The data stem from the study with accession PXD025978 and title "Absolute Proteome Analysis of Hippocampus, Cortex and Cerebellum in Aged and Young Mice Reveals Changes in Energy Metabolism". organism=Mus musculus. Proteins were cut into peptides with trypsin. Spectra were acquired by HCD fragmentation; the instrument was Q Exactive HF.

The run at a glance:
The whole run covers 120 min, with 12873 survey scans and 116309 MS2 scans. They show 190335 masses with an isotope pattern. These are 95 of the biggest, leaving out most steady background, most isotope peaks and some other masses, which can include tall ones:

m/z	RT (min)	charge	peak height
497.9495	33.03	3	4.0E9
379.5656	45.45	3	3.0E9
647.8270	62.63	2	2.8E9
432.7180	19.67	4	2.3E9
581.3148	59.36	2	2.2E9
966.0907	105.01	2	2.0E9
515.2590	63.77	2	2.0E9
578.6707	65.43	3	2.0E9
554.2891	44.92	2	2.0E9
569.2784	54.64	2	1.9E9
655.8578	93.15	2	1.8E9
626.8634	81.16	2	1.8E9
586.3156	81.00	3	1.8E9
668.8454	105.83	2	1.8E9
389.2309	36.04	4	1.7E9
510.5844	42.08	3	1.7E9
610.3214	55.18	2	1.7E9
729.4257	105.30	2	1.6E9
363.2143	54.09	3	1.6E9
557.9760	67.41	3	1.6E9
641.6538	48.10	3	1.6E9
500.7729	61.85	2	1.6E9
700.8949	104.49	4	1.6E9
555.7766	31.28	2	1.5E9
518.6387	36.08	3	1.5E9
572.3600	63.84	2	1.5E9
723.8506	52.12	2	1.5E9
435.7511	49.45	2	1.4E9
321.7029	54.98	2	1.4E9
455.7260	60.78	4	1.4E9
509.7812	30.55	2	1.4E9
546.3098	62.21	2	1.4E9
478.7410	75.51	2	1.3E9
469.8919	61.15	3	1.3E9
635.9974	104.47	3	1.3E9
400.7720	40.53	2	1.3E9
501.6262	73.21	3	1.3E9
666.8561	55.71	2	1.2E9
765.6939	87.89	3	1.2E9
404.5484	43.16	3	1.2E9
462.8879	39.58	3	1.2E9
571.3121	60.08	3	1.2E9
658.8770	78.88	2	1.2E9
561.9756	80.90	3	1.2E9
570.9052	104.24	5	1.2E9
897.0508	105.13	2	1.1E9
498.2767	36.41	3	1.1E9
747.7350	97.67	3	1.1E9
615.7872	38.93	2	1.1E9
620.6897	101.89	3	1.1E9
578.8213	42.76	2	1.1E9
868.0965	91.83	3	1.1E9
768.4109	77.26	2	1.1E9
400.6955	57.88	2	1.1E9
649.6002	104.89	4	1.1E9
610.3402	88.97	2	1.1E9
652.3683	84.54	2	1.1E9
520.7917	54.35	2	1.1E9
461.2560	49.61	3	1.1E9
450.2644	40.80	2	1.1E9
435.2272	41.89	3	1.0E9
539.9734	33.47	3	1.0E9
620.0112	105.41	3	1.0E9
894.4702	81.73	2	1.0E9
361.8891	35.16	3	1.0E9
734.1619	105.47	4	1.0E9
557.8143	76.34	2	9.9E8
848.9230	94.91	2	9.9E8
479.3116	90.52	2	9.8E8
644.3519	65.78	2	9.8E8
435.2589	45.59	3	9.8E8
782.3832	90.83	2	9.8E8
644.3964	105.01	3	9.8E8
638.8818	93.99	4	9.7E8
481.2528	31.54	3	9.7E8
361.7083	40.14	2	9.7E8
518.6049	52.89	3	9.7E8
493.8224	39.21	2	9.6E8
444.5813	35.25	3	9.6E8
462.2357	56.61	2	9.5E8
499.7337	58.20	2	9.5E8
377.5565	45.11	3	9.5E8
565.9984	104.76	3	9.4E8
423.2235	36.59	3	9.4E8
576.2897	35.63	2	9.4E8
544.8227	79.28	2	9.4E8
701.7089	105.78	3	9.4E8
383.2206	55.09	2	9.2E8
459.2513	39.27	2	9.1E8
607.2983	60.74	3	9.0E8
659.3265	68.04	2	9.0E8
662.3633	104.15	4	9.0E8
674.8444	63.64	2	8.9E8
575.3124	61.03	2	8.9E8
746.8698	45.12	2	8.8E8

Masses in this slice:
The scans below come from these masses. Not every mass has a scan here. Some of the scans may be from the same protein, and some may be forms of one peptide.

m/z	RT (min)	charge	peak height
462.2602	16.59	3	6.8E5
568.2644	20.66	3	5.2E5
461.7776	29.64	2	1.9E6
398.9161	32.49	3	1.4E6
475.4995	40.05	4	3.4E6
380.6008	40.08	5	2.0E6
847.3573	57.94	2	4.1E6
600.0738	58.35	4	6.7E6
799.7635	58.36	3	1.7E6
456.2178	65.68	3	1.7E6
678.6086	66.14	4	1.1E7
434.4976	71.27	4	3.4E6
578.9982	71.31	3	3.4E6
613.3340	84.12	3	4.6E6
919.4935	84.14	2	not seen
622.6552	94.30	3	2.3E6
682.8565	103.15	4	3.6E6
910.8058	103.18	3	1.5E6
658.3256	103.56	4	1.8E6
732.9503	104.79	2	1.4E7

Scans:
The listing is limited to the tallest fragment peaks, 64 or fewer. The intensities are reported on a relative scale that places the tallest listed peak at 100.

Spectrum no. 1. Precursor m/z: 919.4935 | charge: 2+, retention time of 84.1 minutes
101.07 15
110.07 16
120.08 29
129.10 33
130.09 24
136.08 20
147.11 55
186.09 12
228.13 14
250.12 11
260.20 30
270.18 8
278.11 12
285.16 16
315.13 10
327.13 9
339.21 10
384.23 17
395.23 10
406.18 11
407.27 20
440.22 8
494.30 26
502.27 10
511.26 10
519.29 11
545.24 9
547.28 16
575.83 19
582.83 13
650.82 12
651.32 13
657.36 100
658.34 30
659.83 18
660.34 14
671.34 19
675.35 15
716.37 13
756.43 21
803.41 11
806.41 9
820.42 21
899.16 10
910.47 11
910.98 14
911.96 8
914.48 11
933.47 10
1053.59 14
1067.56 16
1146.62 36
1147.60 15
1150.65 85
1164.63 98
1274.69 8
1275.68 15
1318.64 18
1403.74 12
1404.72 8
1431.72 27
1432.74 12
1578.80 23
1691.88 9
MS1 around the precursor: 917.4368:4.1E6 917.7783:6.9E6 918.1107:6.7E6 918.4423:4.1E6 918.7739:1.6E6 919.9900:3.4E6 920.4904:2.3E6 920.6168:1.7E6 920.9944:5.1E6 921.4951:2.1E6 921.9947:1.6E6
Annotated peaks:
m/z 101.07: imm. Q
m/z 120.08: imm. F
m/z 129.10: y1-H2O
m/z 130.09: y1-NH3
m/z 136.08: imm. Y
m/z 147.11: y1
m/z 186.09: b2
m/z 260.20: y2
m/z 315.13: b3
m/z 407.27: y3
m/z 650.82: b12-H2O^2
m/z 651.32: b12-H2O^2 M+1
m/z 659.83: b12^2
m/z 716.37: b13^2
m/z 910.98: precursor-NH3^2
m/z 1318.64: b12
m/z 1403.74: a13
m/z 1431.72: b13
m/z 1578.80: b14
m/z 1691.88: b15
Interpretation: ANEEYGLRLGSQIFIK [0.90]
Source protein: Tight junction protein 2 (Tjp2, Q9Z0U1)

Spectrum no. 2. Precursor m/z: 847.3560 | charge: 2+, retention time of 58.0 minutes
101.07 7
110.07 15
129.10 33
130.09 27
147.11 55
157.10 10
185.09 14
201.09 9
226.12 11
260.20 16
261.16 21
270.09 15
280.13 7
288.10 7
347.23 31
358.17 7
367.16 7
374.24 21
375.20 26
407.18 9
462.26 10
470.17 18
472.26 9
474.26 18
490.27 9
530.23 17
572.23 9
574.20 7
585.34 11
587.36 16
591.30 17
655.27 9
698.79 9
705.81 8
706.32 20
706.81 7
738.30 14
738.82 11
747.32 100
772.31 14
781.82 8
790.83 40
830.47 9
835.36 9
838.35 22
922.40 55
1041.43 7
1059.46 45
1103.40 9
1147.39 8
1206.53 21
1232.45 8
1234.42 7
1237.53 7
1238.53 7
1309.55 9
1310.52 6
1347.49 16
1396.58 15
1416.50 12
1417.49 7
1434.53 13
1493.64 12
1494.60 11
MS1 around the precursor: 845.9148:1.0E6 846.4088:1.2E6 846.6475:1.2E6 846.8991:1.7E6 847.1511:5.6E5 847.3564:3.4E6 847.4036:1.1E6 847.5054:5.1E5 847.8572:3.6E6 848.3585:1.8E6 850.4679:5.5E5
Annotated peaks:
m/z 110.07: imm. H
m/z 129.10: y1-H2O
m/z 130.09: y1-NH3
m/z 147.11: y1
m/z 157.10: internal-SP-CO
m/z 185.09: internal-SP
m/z 201.09: b2
m/z 260.20: y2
m/z 270.09: internal-PSC-H2O
m/z 280.13: b3-H2O
m/z 288.10: internal-PSC
m/z 347.23: y3
m/z 367.16: b4-H2O
m/z 462.26: y4
m/z 470.17: b5-H2O
m/z 530.23: y9^2
m/z 572.23: internal-PSCFH
m/z 591.30: y5
m/z 655.27: y11^2
m/z 698.79: y12^2
m/z 706.32: y6
m/z 738.30: y13-H2O^2
m/z 747.32: y13^2
m/z 772.31: b7
m/z 781.82: y14-H2O^2
m/z 790.83: y14^2
m/z 835.36: y7
m/z 838.35: precursor-H2O^2
m/z 922.40: y8
m/z 1059.46: y9
m/z 1103.40: b10
m/z 1206.53: y10
m/z 1232.45: b11
m/z 1309.55: y11
m/z 1347.49: b12
m/z 1396.58: y12
m/z 1416.50: b13-H2O
m/z 1434.53: b13
m/z 1493.64: y13
Interpretation: (ac)-ASPSCFHSEDEDSLK [0.99]
Source protein: cAMP-dependent protein kinase type I-beta regulatory subunit (Prkar1b, P12849)

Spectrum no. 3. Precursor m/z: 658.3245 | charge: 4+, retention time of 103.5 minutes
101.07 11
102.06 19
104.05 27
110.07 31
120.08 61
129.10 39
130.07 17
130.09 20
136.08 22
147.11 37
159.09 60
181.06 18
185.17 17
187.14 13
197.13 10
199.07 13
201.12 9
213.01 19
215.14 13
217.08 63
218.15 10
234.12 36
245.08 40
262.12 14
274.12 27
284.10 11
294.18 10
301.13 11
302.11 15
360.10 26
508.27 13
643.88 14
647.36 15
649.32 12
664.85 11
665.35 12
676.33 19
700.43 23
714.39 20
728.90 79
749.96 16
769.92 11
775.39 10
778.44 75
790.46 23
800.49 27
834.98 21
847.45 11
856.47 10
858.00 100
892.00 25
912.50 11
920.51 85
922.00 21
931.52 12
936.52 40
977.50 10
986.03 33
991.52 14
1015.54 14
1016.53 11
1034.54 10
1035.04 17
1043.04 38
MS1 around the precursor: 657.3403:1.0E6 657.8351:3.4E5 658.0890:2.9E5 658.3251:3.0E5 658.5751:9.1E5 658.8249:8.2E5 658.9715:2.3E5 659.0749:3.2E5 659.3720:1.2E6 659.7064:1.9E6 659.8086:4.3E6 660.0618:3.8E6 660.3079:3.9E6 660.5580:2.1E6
Annotated peaks:
m/z 102.06: imm. E
m/z 104.05: imm. M
m/z 129.10: y1-H2O
m/z 130.07: y2-NH3^2
m/z 130.09: y1-NH3
m/z 136.08: imm. Y
m/z 147.11: y1
m/z 159.09: imm. W
m/z 187.14: internal-TL-CO
m/z 197.13: internal-TL-H2O
m/z 215.14: internal-TL
m/z 217.08: a2
m/z 245.08: b2
m/z 274.12: internal-DW-CO
m/z 301.13: internal-WN
m/z 302.11: internal-DW
m/z 360.10: b3
m/z 647.36: y10^2
m/z 728.90: y11^2
m/z 769.92: y12-NH3^2
m/z 778.44: y12^2
m/z 834.98: y13^2
m/z 892.00: y14^2
m/z 920.51: y15^2
m/z 986.03: y16^2
m/z 1034.54: y17-NH3^2
m/z 1035.04: y17-NH3^2 M+1
m/z 1043.04: y17^2
Interpretation: DEDWNMGNIVYTLTNRRYLEK [0.99]
Source protein: 1,4-alpha-glucan-branching enzyme (Gbe1, Q9D6Y9)

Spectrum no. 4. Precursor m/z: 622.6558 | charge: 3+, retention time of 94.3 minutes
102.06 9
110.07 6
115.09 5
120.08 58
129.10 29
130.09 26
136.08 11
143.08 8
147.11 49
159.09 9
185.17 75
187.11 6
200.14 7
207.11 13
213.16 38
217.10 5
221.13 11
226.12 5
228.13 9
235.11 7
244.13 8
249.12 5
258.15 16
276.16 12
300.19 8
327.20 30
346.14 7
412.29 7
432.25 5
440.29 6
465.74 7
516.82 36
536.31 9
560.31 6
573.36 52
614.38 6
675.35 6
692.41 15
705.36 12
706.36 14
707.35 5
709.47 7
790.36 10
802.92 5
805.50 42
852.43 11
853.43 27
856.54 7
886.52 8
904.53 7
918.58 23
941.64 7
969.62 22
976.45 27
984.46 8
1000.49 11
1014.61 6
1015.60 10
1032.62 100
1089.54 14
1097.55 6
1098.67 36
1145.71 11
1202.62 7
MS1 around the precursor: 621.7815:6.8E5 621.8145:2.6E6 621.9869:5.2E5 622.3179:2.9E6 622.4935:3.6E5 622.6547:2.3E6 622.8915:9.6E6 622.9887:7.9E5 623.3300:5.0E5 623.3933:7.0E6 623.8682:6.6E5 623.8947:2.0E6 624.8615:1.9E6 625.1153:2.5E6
Annotated peaks:
m/z 102.06: imm. E
m/z 120.08: imm. F
m/z 129.10: y1-H2O
m/z 130.09: y1-NH3
m/z 147.11: y1
m/z 159.09: imm. W
m/z 187.11: y2-NH3
m/z 207.11: a2
m/z 217.10: b2-H2O
m/z 235.11: b2
m/z 300.19: internal-ISV
m/z 346.14: b3-H2O
m/z 560.31: y5
m/z 675.35: y6
m/z 790.36: y7
m/z 976.45: y8
m/z 1089.54: y9
m/z 1202.62: y10
Interpretation: FSEISVLIWDDAREGK as its M+1 isotope [0.98]
Source protein: WD repeat domain phosphoinositide-interacting protein 4 (Wdr45, Q91VM3)

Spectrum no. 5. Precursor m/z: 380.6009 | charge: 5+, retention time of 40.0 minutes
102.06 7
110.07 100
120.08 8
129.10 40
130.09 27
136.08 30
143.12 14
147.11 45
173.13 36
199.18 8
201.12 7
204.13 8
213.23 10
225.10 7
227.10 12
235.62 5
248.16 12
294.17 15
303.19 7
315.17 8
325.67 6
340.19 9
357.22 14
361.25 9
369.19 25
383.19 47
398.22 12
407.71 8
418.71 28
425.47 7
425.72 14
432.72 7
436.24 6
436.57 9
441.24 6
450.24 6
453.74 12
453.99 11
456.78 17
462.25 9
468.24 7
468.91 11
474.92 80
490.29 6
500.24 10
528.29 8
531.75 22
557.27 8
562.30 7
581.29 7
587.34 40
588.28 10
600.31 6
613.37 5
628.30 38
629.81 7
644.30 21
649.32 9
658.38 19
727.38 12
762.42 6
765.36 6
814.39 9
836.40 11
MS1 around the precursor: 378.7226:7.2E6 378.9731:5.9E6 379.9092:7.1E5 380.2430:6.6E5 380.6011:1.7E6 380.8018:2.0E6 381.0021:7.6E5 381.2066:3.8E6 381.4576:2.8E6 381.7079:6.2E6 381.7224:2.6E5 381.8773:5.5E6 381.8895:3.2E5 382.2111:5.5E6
Annotated peaks:
m/z 102.06: imm. E
m/z 110.07: imm. H
m/z 129.10: y1-H2O
m/z 130.09: y1-NH3
m/z 136.08: imm. Y
m/z 147.11: y1
m/z 173.13: a2
m/z 201.12: b2
m/z 204.13: y2
m/z 235.62: y4^2
m/z 315.17: y3-H2O
m/z 357.22: b3
m/z 407.71: y8^2
m/z 557.27: y5
m/z 562.30: internal-RIYE
m/z 644.30: y6
m/z 762.42: b6
Interpretation: SLRIYESHVGISSHEGK [0.99]
Source protein: 1,4-alpha-glucan-branching enzyme (Gbe1, Q9D6Y9)

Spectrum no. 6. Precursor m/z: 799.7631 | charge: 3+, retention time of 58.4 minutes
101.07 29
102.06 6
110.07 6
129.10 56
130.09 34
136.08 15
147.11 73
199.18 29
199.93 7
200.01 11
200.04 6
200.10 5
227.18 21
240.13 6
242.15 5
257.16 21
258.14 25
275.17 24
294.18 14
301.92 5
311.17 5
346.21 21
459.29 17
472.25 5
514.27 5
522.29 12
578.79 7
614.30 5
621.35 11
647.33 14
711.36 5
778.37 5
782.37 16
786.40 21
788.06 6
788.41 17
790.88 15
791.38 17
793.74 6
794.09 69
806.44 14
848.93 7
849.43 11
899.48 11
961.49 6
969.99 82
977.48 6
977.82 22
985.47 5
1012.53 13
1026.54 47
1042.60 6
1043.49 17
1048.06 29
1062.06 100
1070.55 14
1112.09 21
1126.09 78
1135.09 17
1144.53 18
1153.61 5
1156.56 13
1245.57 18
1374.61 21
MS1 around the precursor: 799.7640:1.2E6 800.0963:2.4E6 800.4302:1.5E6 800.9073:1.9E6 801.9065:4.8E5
Annotated peaks:
m/z 101.07: imm. Q
m/z 102.06: imm. E
m/z 129.10: y1-H2O
m/z 130.09: y1-NH3
m/z 147.11: y1
m/z 242.15: b2
m/z 257.16: y2-H2O
m/z 258.14: y2-NH3
m/z 275.17: y2
m/z 346.21: y3
m/z 459.29: y4
m/z 514.27: b8^2
m/z 578.79: b9^2
m/z 621.35: y11^2
m/z 786.40: b6
m/z 794.09: precursor-NH3^3
m/z 806.44: y14^2
m/z 848.93: b14^2
m/z 849.43: b14^2 M+1
m/z 899.48: b7
m/z 961.49: b16-NH3^2
m/z 969.99: b16^2
m/z 1026.54: b17^2
m/z 1042.60: y9
m/z 1062.06: b18^2
m/z 1126.09: b19^2
Interpretation: LQRMQELQEAQNARIEIAQK [0.99]
Source protein: Tight junction protein 2 (Tjp2, Q9Z0U1)

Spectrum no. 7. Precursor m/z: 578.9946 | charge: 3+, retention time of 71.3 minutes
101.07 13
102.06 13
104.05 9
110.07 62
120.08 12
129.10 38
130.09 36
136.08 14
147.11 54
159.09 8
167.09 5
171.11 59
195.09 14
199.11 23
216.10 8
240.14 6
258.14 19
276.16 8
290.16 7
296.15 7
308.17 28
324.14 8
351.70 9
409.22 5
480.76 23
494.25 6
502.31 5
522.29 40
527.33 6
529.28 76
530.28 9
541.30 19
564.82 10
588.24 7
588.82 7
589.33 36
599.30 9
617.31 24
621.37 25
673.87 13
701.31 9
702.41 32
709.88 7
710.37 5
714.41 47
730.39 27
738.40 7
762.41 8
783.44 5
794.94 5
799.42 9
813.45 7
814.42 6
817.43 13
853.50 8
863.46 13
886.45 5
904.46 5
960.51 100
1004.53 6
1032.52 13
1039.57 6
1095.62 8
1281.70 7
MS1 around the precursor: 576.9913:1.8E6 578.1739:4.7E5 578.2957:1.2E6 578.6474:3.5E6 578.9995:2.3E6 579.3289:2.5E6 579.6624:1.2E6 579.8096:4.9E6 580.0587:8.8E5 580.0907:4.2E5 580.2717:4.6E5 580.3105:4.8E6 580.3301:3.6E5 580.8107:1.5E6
Annotated peaks:
m/z 102.06: imm. E
m/z 110.07: imm. H
m/z 129.10: y1-H2O
m/z 130.09: y1-NH3
m/z 147.11: y1
m/z 159.09: imm. W
m/z 171.11: b2
m/z 258.14: y2-H2O
m/z 276.16: y2
m/z 290.16: b3-H2O
m/z 308.17: b3
m/z 494.25: b4
m/z 522.29: y13^3
m/z 541.30: y14^3
m/z 564.82: y10^2
m/z 589.33: b5-H2O
m/z 621.37: y11^2
m/z 673.87: b12^2
m/z 714.41: y12^2
m/z 794.94: b14^2
Interpretation: LGHWLAVRIGNELEK [0.99]
Source protein: Tight junction protein 2 (Tjp2, Q9Z0U1)

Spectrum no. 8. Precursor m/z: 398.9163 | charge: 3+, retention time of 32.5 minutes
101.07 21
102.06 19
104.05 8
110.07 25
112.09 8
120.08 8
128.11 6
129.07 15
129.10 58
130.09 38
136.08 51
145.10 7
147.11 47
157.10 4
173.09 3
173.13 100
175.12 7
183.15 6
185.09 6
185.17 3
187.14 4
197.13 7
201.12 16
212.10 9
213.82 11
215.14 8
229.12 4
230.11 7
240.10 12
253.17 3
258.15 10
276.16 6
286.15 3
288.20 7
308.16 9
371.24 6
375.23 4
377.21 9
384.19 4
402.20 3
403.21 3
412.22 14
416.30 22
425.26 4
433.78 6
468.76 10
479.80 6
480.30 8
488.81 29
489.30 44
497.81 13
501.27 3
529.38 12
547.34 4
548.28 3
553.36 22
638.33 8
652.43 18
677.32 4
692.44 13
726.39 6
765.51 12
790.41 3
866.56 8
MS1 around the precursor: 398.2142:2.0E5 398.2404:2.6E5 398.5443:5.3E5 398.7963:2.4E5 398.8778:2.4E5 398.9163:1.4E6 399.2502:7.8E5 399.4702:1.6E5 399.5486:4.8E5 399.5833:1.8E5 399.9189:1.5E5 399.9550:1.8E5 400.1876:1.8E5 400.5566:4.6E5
Annotated peaks:
m/z 101.07: imm. Q
m/z 110.07: imm. H
m/z 112.09: imm. R-NH3
m/z 129.10: y1-H2O
m/z 130.09: y1-NH3
m/z 147.11: y1
m/z 173.13: a2
m/z 187.14: internal-TI-CO
m/z 197.13: internal-TI-H2O
m/z 201.12: b2
m/z 212.10: internal-QT-H2O
m/z 215.14: internal-TI
m/z 230.11: internal-QT
m/z 412.22: b4-H2O
m/z 416.30: y3
m/z 433.78: y7^2
m/z 488.81: y8-H2O^2
m/z 489.30: y8-NH3^2
m/z 497.81: y8^2
m/z 547.34: y9^2
m/z 553.36: y4
m/z 652.43: y5
m/z 765.51: y6
m/z 866.56: y7
Interpretation: TVQTIVHRLK [0.99]
Source protein: Erbin (Erbin, Q80TH2)
Looks chimeric with: KGDTVYILRK/3 at m/z 398.24, with b4 402.20, b5 501.27, y4 529.38, y5 692.44

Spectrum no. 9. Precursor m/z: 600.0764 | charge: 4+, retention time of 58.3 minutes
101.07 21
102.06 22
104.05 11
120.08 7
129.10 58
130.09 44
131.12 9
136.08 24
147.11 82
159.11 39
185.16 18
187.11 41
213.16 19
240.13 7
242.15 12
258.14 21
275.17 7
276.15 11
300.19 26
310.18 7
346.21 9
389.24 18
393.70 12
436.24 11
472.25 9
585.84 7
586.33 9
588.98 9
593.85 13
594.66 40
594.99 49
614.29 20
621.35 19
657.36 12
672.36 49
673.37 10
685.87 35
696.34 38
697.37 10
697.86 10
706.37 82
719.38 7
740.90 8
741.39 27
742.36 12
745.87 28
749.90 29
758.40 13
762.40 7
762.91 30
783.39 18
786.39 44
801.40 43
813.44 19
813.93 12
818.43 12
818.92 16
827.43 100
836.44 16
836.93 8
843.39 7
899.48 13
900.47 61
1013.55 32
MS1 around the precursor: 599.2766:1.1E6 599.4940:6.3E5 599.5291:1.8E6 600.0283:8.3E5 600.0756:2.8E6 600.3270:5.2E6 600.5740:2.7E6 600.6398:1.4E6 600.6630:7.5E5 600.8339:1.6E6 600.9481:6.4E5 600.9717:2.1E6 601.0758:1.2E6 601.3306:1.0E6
The same neutral mass as scan 6, at another charge and at about the same time. The peaks in common include scan 6's b2, b6, b7, y1, y2, y3 and y11^2.
Annotated peaks:
m/z 101.07: imm. Q
m/z 102.06: imm. E
m/z 104.05: imm. M
m/z 129.10: y1-H2O
m/z 130.09: y1-NH3
m/z 147.11: y1
m/z 242.15: b2
m/z 258.14: y2-NH3
m/z 275.17: y2
m/z 346.21: y3
m/z 393.70: b6^2
m/z 585.84: y10^2
m/z 586.33: y10^2 M+1
m/z 621.35: y11^2
m/z 657.36: b5
m/z 685.87: y12^2
m/z 719.38: y18^3
m/z 740.90: y13-H2O^2
m/z 741.39: y13-NH3^2
m/z 749.90: y13^2
m/z 758.40: a6
m/z 786.39: b6
m/z 899.48: b7
Interpretation: LQRMQELQEAQNARIEIAQK [0.99]
Source protein: Tight junction protein 2 (Tjp2, Q9Z0U1)

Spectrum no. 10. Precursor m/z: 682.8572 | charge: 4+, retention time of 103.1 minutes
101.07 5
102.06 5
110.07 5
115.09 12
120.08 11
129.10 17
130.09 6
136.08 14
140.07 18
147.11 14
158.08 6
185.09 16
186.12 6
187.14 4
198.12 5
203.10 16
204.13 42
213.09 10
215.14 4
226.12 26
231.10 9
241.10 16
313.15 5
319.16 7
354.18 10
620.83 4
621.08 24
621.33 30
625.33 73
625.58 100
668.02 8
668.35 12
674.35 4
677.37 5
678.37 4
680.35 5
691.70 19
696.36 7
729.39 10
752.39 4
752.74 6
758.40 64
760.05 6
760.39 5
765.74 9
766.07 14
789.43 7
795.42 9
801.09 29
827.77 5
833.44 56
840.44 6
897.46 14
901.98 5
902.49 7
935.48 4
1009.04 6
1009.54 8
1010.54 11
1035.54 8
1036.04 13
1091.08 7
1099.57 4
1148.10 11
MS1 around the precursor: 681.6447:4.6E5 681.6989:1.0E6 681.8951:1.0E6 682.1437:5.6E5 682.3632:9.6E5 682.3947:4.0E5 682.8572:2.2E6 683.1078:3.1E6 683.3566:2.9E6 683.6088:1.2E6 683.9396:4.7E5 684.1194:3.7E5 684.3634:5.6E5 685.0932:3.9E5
Annotated peaks:
m/z 101.07: imm. Q
m/z 102.06: a1
m/z 120.08: imm. F
m/z 129.10: y1-H2O
m/z 130.09: y1-NH3
m/z 136.08: imm. Y
m/z 147.11: y1
m/z 186.12: y2-H2O
m/z 203.10: a2
m/z 204.13: y2
m/z 213.09: b2-H2O
m/z 231.10: b2
m/z 313.15: internal-PQS
m/z 319.16: y3
m/z 625.33: y22^4
m/z 625.58: y22^4 M+1
m/z 668.02: y17^3
m/z 668.35: y17^3 M+1
m/z 691.70: y18^3
m/z 696.36: y6
m/z 729.39: y19^3
m/z 758.40: y20^3
m/z 801.09: y21^3
m/z 833.44: y22^3
Interpretation: ETPQSLAFTRGEVFRVVDTLYDGK [0.90]
Source protein: Tight junction protein 2 (Tjp2, Q9Z0U1)

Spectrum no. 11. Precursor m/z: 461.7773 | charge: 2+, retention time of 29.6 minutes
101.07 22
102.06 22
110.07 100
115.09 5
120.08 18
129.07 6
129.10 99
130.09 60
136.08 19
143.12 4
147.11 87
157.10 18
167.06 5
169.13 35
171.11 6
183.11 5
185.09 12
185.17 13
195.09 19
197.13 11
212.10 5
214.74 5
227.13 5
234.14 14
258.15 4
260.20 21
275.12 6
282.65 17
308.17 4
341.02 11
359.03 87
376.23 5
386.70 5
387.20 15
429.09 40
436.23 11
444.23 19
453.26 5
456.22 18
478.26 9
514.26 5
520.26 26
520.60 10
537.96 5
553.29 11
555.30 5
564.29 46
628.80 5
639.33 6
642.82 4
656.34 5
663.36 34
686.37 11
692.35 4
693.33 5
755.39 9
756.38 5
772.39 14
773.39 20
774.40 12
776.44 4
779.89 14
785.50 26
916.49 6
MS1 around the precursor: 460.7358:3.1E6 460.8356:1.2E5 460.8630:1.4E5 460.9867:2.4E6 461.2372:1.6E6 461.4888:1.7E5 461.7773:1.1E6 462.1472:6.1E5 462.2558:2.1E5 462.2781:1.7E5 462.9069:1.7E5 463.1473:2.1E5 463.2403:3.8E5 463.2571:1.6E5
Annotated peaks:
m/z 101.07: imm. Q
m/z 110.07: imm. H
m/z 129.10: y1-H2O
m/z 130.09: y1-NH3
m/z 147.11: y1
m/z 195.09: b2
m/z 260.20: y2
m/z 282.65: b5^2
m/z 308.17: b3
m/z 436.23: b4
m/z 453.26: precursor-NH3^2
m/z 564.29: b5
m/z 663.36: b6
m/z 776.44: b7
m/z 785.50: y7
Interpretation: HGIQQVLK [0.99]
Source protein: cAMP-dependent protein kinase type I-beta regulatory subunit (Prkar1b, P12849)

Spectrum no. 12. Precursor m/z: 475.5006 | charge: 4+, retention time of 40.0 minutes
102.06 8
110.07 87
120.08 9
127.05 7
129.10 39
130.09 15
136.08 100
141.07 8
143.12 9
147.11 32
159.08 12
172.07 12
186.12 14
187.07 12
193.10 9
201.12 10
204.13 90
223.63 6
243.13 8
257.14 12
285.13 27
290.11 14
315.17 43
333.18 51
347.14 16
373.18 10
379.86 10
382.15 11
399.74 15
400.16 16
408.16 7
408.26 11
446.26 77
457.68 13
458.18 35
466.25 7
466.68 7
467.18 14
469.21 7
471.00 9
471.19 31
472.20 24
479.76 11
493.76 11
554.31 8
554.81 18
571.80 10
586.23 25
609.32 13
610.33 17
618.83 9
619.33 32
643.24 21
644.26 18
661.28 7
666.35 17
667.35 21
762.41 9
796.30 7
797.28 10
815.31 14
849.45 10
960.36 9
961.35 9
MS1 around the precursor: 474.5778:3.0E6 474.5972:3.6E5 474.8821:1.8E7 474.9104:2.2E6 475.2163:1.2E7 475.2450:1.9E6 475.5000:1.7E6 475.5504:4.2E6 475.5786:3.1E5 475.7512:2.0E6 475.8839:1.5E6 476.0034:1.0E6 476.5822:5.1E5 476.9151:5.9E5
Same neutral mass as scan 5, in a different charge state and at about the same time. The peaks in common include that scan's b2, b6, y1 and y2.
Annotated peaks:
m/z 102.06: imm. E
m/z 110.07: imm. H
m/z 129.10: y1-H2O
m/z 130.09: y1-NH3
m/z 136.08: imm. Y
m/z 147.11: y1
m/z 159.08: internal-EG-CO
m/z 186.12: y2-H2O
m/z 187.07: internal-EG
m/z 201.12: b2
m/z 204.13: y2
m/z 315.17: y3-H2O
m/z 333.18: y3
m/z 379.86: y11^3
m/z 471.00: precursor-H2O^4
m/z 493.76: b8^2
m/z 571.80: b10^2
m/z 762.41: b6
m/z 849.45: b7
Interpretation: SLRIYESHVGISSHEGK [0.99]
Source protein: 1,4-alpha-glucan-branching enzyme (Gbe1, Q9D6Y9)
Looks chimeric with: HFDADGNGYIEGK/3 at m/z 474.88, with b2 285.13, b3 400.16, y4 446.26, b5 586.23, y5 609.32, b6 643.24, y6 666.35

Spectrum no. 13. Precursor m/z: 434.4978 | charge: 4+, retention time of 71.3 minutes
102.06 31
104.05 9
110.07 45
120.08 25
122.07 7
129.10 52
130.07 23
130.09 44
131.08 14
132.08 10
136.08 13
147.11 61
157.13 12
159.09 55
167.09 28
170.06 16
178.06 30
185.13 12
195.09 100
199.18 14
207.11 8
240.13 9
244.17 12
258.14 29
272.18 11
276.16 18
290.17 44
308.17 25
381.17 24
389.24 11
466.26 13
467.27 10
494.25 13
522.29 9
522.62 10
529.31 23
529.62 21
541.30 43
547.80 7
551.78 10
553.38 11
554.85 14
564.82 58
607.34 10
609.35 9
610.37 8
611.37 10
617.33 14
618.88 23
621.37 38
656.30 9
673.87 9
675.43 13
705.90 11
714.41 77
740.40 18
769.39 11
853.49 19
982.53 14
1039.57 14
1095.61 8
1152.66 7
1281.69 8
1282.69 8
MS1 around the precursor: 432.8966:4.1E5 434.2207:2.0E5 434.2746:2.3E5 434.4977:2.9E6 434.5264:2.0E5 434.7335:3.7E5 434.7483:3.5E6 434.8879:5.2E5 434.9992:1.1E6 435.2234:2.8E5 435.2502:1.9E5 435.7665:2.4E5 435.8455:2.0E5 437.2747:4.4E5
Same neutral mass as scan 7, in a different charge state and at about the same time. Recurring here: scan 7's b12^2, y1, y2, y10^2, y11^2, y12^2, y13^3 and y14^3.
Annotated peaks:
m/z 102.06: imm. E
m/z 110.07: imm. H
m/z 129.10: y1-H2O
m/z 130.09: y1-NH3
m/z 147.11: y1
m/z 157.13: internal-LA-CO
m/z 159.09: imm. W
m/z 167.09: internal-GH-CO
m/z 185.13: internal-LA
m/z 195.09: internal-GH
m/z 258.14: y2-H2O
m/z 276.16: y2
m/z 308.17: b3
m/z 381.17: internal-GHW
m/z 389.24: y3
m/z 466.26: a4
m/z 467.27: b8^2
m/z 494.25: b4
m/z 522.29: y13^3
m/z 522.62: y13^3 M+1
m/z 529.31: y9^2
m/z 541.30: y14^3
m/z 564.82: y10^2
m/z 607.34: b5
m/z 609.35: b11^2
m/z 621.37: y11^2
m/z 673.87: b12^2
m/z 705.90: y12-NH3^2
m/z 714.41: y12^2
Interpretation: LGHWLAVRIGNELEK [0.99]
Source protein: Tight junction protein 2 (Tjp2, Q9Z0U1)

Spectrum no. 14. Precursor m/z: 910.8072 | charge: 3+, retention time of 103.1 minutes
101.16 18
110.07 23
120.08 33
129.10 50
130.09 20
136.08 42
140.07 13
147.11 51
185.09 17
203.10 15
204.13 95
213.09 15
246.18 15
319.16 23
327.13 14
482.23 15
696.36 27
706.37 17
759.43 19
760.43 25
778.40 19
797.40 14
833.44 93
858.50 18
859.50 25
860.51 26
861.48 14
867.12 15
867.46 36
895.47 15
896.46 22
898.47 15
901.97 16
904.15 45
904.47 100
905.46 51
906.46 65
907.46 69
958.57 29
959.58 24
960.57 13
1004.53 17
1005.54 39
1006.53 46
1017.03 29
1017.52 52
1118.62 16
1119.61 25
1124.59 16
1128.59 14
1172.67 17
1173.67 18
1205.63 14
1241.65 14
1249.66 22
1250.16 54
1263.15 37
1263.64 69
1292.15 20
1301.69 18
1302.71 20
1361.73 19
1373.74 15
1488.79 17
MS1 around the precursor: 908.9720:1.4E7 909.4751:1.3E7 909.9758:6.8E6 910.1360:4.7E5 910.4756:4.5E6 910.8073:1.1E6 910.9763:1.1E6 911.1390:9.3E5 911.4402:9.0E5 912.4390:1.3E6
Annotated peaks:
m/z 120.08: imm. F
m/z 129.10: y1-H2O
m/z 130.09: y1-NH3
m/z 136.08: imm. Y
m/z 147.11: y1
m/z 203.10: a2
m/z 204.13: y2
m/z 213.09: b2-H2O
m/z 319.16: y3
m/z 482.23: y4
m/z 696.36: y6
m/z 833.44: y22^3
m/z 867.12: y23^3
m/z 867.46: y23^3 M+1
m/z 904.47: precursor-NH3^3
m/z 1017.03: b18^2
m/z 1017.52: b18^2 M+1
m/z 1128.59: y20-NH3^2
m/z 1205.63: b21^2
m/z 1249.66: y22^2
m/z 1250.16: y22^2 M+1
m/z 1263.15: b22^2
m/z 1263.64: b22^2 M+1
Interpretation: ETPQSLAFTRGEVFRVVDTLYDGK as its M+2 isotope [0.90]
Source protein: Tight junction protein 2 (Tjp2, Q9Z0U1)

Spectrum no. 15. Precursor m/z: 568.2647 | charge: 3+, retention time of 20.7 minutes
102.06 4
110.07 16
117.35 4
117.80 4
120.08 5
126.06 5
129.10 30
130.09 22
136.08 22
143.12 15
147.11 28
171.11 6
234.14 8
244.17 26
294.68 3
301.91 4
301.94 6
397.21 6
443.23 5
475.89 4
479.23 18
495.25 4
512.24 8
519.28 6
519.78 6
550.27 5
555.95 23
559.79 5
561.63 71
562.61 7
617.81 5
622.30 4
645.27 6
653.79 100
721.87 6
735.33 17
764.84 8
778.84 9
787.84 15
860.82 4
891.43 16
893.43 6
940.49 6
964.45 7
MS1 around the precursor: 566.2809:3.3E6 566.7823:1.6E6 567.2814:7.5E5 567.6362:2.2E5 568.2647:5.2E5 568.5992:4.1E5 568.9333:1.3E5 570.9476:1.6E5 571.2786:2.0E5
Annotated peaks:
m/z 102.06: imm. E
m/z 120.08: imm. F
m/z 129.10: y1-H2O
m/z 130.09: y1-NH3
m/z 136.08: imm. Y
m/z 147.11: y1
m/z 234.14: y2
m/z 397.21: y3
m/z 443.23: b4
m/z 479.23: b8^2
m/z 512.24: y4
m/z 645.27: b11-NH3^2
m/z 653.79: b11^2
m/z 735.33: b12^2
m/z 778.84: b13^2
Interpretation: ARSQNREDSFDYSK [0.90]
Source protein: Tight junction protein 2 (Tjp2, Q9Z0U1)

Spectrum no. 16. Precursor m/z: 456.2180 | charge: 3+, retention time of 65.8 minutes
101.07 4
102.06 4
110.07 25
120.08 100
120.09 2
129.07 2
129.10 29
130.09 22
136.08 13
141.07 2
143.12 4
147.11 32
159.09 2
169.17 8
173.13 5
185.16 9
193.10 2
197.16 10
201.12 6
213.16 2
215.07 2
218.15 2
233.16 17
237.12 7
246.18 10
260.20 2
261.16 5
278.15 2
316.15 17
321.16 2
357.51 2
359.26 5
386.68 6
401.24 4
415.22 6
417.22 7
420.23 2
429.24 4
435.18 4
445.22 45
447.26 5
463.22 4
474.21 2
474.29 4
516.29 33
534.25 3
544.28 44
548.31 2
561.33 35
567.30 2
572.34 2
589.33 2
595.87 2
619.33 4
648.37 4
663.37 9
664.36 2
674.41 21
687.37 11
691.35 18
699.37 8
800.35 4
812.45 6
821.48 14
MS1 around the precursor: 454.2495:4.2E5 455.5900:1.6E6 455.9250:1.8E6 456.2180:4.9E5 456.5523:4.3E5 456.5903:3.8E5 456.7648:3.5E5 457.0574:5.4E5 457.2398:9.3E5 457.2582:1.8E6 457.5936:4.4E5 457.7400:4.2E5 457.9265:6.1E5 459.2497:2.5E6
Annotated peaks:
m/z 101.07: imm. Q
m/z 102.06: imm. E
m/z 110.07: imm. H
m/z 120.08: imm. F
m/z 129.10: y1-H2O
m/z 130.09: y1-NH3
m/z 147.11: y1
m/z 159.09: imm. W
m/z 201.12: y2-NH3
m/z 218.15: y2
m/z 321.16: y3
m/z 420.23: y4
m/z 435.18: b3
m/z 474.21: b7^2
m/z 534.25: b4
m/z 567.30: y5
m/z 800.35: b6
Interpretation: (pyro)-QWHVEHFVCAK [0.99]
Source protein: LIM and senescent cell antigen-like-containing domain protein 1 (Lims1, Q99JW4) (or a close relative)
Looks chimeric with: RSGSGVFISDIVK/3 at m/z 455.59, with y2 246.18, y3 359.26, b5 445.22, y4 474.29, b6 544.28, y5 561.33, y6 674.41, b7 691.35, y7 821.48

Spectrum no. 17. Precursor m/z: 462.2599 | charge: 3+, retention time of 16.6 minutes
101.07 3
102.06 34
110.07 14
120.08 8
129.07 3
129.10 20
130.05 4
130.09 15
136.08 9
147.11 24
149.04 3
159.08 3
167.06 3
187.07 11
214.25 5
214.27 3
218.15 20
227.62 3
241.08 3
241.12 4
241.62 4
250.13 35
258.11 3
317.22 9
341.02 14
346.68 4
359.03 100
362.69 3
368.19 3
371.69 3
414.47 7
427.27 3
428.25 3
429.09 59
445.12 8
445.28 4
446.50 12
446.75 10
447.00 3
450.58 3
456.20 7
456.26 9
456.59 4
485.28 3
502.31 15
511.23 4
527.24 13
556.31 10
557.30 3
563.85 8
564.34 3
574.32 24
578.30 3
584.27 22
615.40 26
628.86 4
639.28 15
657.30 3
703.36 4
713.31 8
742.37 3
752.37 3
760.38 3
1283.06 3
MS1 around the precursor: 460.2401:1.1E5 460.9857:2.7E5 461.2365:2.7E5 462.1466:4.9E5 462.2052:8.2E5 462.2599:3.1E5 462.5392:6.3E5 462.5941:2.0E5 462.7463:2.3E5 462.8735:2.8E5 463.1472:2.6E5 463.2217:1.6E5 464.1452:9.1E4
Annotated peaks:
m/z 101.07: imm. Q
m/z 102.06: a1
m/z 129.10: y1-H2O
m/z 130.09: y1-NH3
m/z 147.11: y1
m/z 241.08: b2-H2O
m/z 456.26: precursor-H2O^3
m/z 456.59: precursor-NH3^3
m/z 485.28: y4-NH3
m/z 502.31: y4
m/z 511.23: b4-H2O
m/z 563.85: y9^2
m/z 615.40: y5
m/z 639.28: b5-H2O
m/z 657.30: b5
m/z 752.37: b6-H2O
Interpretation: EENRQILARQK [0.95]
Source protein: cAMP-dependent protein kinase type I-beta regulatory subunit (Prkar1b, P12849)

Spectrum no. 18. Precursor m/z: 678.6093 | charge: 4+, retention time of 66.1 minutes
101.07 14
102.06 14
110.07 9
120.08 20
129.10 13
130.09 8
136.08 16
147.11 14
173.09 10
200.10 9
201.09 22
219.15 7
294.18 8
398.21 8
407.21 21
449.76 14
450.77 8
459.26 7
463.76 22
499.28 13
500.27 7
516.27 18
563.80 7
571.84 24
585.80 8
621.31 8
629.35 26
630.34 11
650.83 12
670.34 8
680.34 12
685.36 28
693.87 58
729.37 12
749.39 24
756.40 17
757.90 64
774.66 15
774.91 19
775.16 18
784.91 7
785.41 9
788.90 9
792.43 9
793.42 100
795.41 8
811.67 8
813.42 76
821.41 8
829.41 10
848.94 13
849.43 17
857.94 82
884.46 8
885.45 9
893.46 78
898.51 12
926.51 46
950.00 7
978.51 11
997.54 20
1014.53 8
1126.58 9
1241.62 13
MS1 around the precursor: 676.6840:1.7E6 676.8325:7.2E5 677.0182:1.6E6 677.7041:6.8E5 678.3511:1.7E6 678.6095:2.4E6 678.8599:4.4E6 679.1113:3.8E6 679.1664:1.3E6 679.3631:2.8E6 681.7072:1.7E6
Annotated peaks:
m/z 102.06: imm. E
m/z 120.08: imm. F
m/z 129.10: y1-H2O
m/z 130.09: y1-NH3
m/z 136.08: imm. Y
m/z 147.11: y1
m/z 219.15: a2
m/z 294.18: y2
m/z 463.76: b8^2
m/z 585.80: b10^2
m/z 621.31: b11^2
m/z 670.34: y11-NH3^2
m/z 884.46: b16-H2O^2
m/z 893.46: b16^2
m/z 898.51: a8
m/z 926.51: b8
m/z 1241.62: b11
Interpretation: VFLRPSPEDEAIYGPNTKM(ox)VRFK as its M+1 isotope [0.55]
Source protein: Tight junction protein 2 (Tjp2, Q9Z0U1), if the peptide is right

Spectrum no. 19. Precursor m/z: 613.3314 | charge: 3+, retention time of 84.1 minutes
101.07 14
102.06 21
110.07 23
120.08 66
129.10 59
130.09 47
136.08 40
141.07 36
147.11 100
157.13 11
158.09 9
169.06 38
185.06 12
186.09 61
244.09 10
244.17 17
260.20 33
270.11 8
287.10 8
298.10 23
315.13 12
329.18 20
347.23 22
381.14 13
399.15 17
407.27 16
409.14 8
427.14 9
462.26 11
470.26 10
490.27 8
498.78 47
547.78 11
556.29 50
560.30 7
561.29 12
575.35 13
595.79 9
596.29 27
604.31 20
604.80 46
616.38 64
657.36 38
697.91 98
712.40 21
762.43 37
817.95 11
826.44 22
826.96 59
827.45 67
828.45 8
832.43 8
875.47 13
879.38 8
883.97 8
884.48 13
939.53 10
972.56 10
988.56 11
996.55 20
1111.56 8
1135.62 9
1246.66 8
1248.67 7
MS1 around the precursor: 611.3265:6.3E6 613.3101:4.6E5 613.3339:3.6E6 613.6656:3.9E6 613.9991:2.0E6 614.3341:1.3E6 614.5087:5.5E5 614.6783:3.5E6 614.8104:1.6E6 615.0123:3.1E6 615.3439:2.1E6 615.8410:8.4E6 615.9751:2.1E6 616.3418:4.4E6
Same neutral mass as scan 1, at another charge and at about the same time. Shared peaks include that scan's b2, b3, y1, y2 and y3.
Annotated peaks:
m/z 101.07: imm. Q
m/z 102.06: imm. E
m/z 120.08: imm. F
m/z 129.10: y1-H2O
m/z 130.09: y1-NH3
m/z 136.08: imm. Y
m/z 147.11: y1
m/z 158.09: a2
m/z 169.06: b2-NH3
m/z 186.09: b2
m/z 244.09: internal-NE
m/z 260.20: y2
m/z 298.10: b3-NH3
m/z 315.13: b3
m/z 329.18: internal-SQI
m/z 407.27: y3
m/z 427.14: b4-NH3
m/z 595.79: b11^2
m/z 616.38: y11^2
m/z 697.91: y12^2
m/z 762.43: y13^2
m/z 817.95: y14-H2O^2
m/z 826.96: y14^2
m/z 827.45: y14^2 M+1
m/z 883.97: y15^2
m/z 884.48: y15^2 M+1
Interpretation: ANEEYGLRLGSQIFIK [0.99]
Source protein: Tight junction protein 2 (Tjp2, Q9Z0U1)

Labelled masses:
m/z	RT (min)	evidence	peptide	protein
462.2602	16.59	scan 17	EENRQILARQK	Prkar1b
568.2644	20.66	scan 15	ARSQNREDSFDYSK	Tjp2
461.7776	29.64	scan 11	HGIQQVLK	Prkar1b
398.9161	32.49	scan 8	TVQTIVHRLK	Erbin
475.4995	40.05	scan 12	SLRIYESHVGISSHEGK	Gbe1
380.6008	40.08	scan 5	SLRIYESHVGISSHEGK	Gbe1
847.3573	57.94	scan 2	(ac)-ASPSCFHSEDEDSLK	Prkar1b
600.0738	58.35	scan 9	LQRMQELQEAQNARIEIAQK	Tjp2
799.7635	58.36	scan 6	LQRMQELQEAQNARIEIAQK	Tjp2
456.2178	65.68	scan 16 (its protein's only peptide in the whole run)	(pyro)-QWHVEHFVCAK	Lims1 (or a close relative) (rests on one peptide)
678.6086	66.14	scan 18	VFLRPSPEDEAIYGPNTKM(ox)VRFK as its M+1 isotope (uncertain)	Tjp2, if the peptide is right
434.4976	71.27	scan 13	LGHWLAVRIGNELEK	Tjp2
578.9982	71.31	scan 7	LGHWLAVRIGNELEK	Tjp2
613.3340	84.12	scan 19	ANEEYGLRLGSQIFIK	Tjp2
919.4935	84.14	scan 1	ANEEYGLRLGSQIFIK	Tjp2
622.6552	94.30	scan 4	FSEISVLIWDDAREGK as its M+1 isotope	Wdr45
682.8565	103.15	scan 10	ETPQSLAFTRGEVFRVVDTLYDGK	Tjp2
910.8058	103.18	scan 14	ETPQSLAFTRGEVFRVVDTLYDGK as its M+2 isotope	Tjp2
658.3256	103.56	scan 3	DEDWNMGNIVYTLTNRRYLEK	Gbe1
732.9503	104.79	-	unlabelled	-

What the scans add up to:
- Scans 1, 6, 7, 9, 10, 13, 14, 15 and 19: 5 peptides of Tight junction protein 2 (Tjp2, Q9Z0U1). These scans cover residues 295-310, 598-636, 980-993 and 1071-1090 of its 1167 residues. Scan 18 may belong here too.
- Scans 2, 11 and 17: 3 peptides of cAMP-dependent protein kinase type I-beta regulatory subunit (Prkar1b, P12849). These scans cover residues 2-16, 25-32 and 60-70 of its 381 residues.
- Scans 3, 5 and 12: 2 peptides of 1,4-alpha-glucan-branching enzyme (Gbe1, Q9D6Y9). These scans cover residues 196-212 and 452-472 of its 702 residues.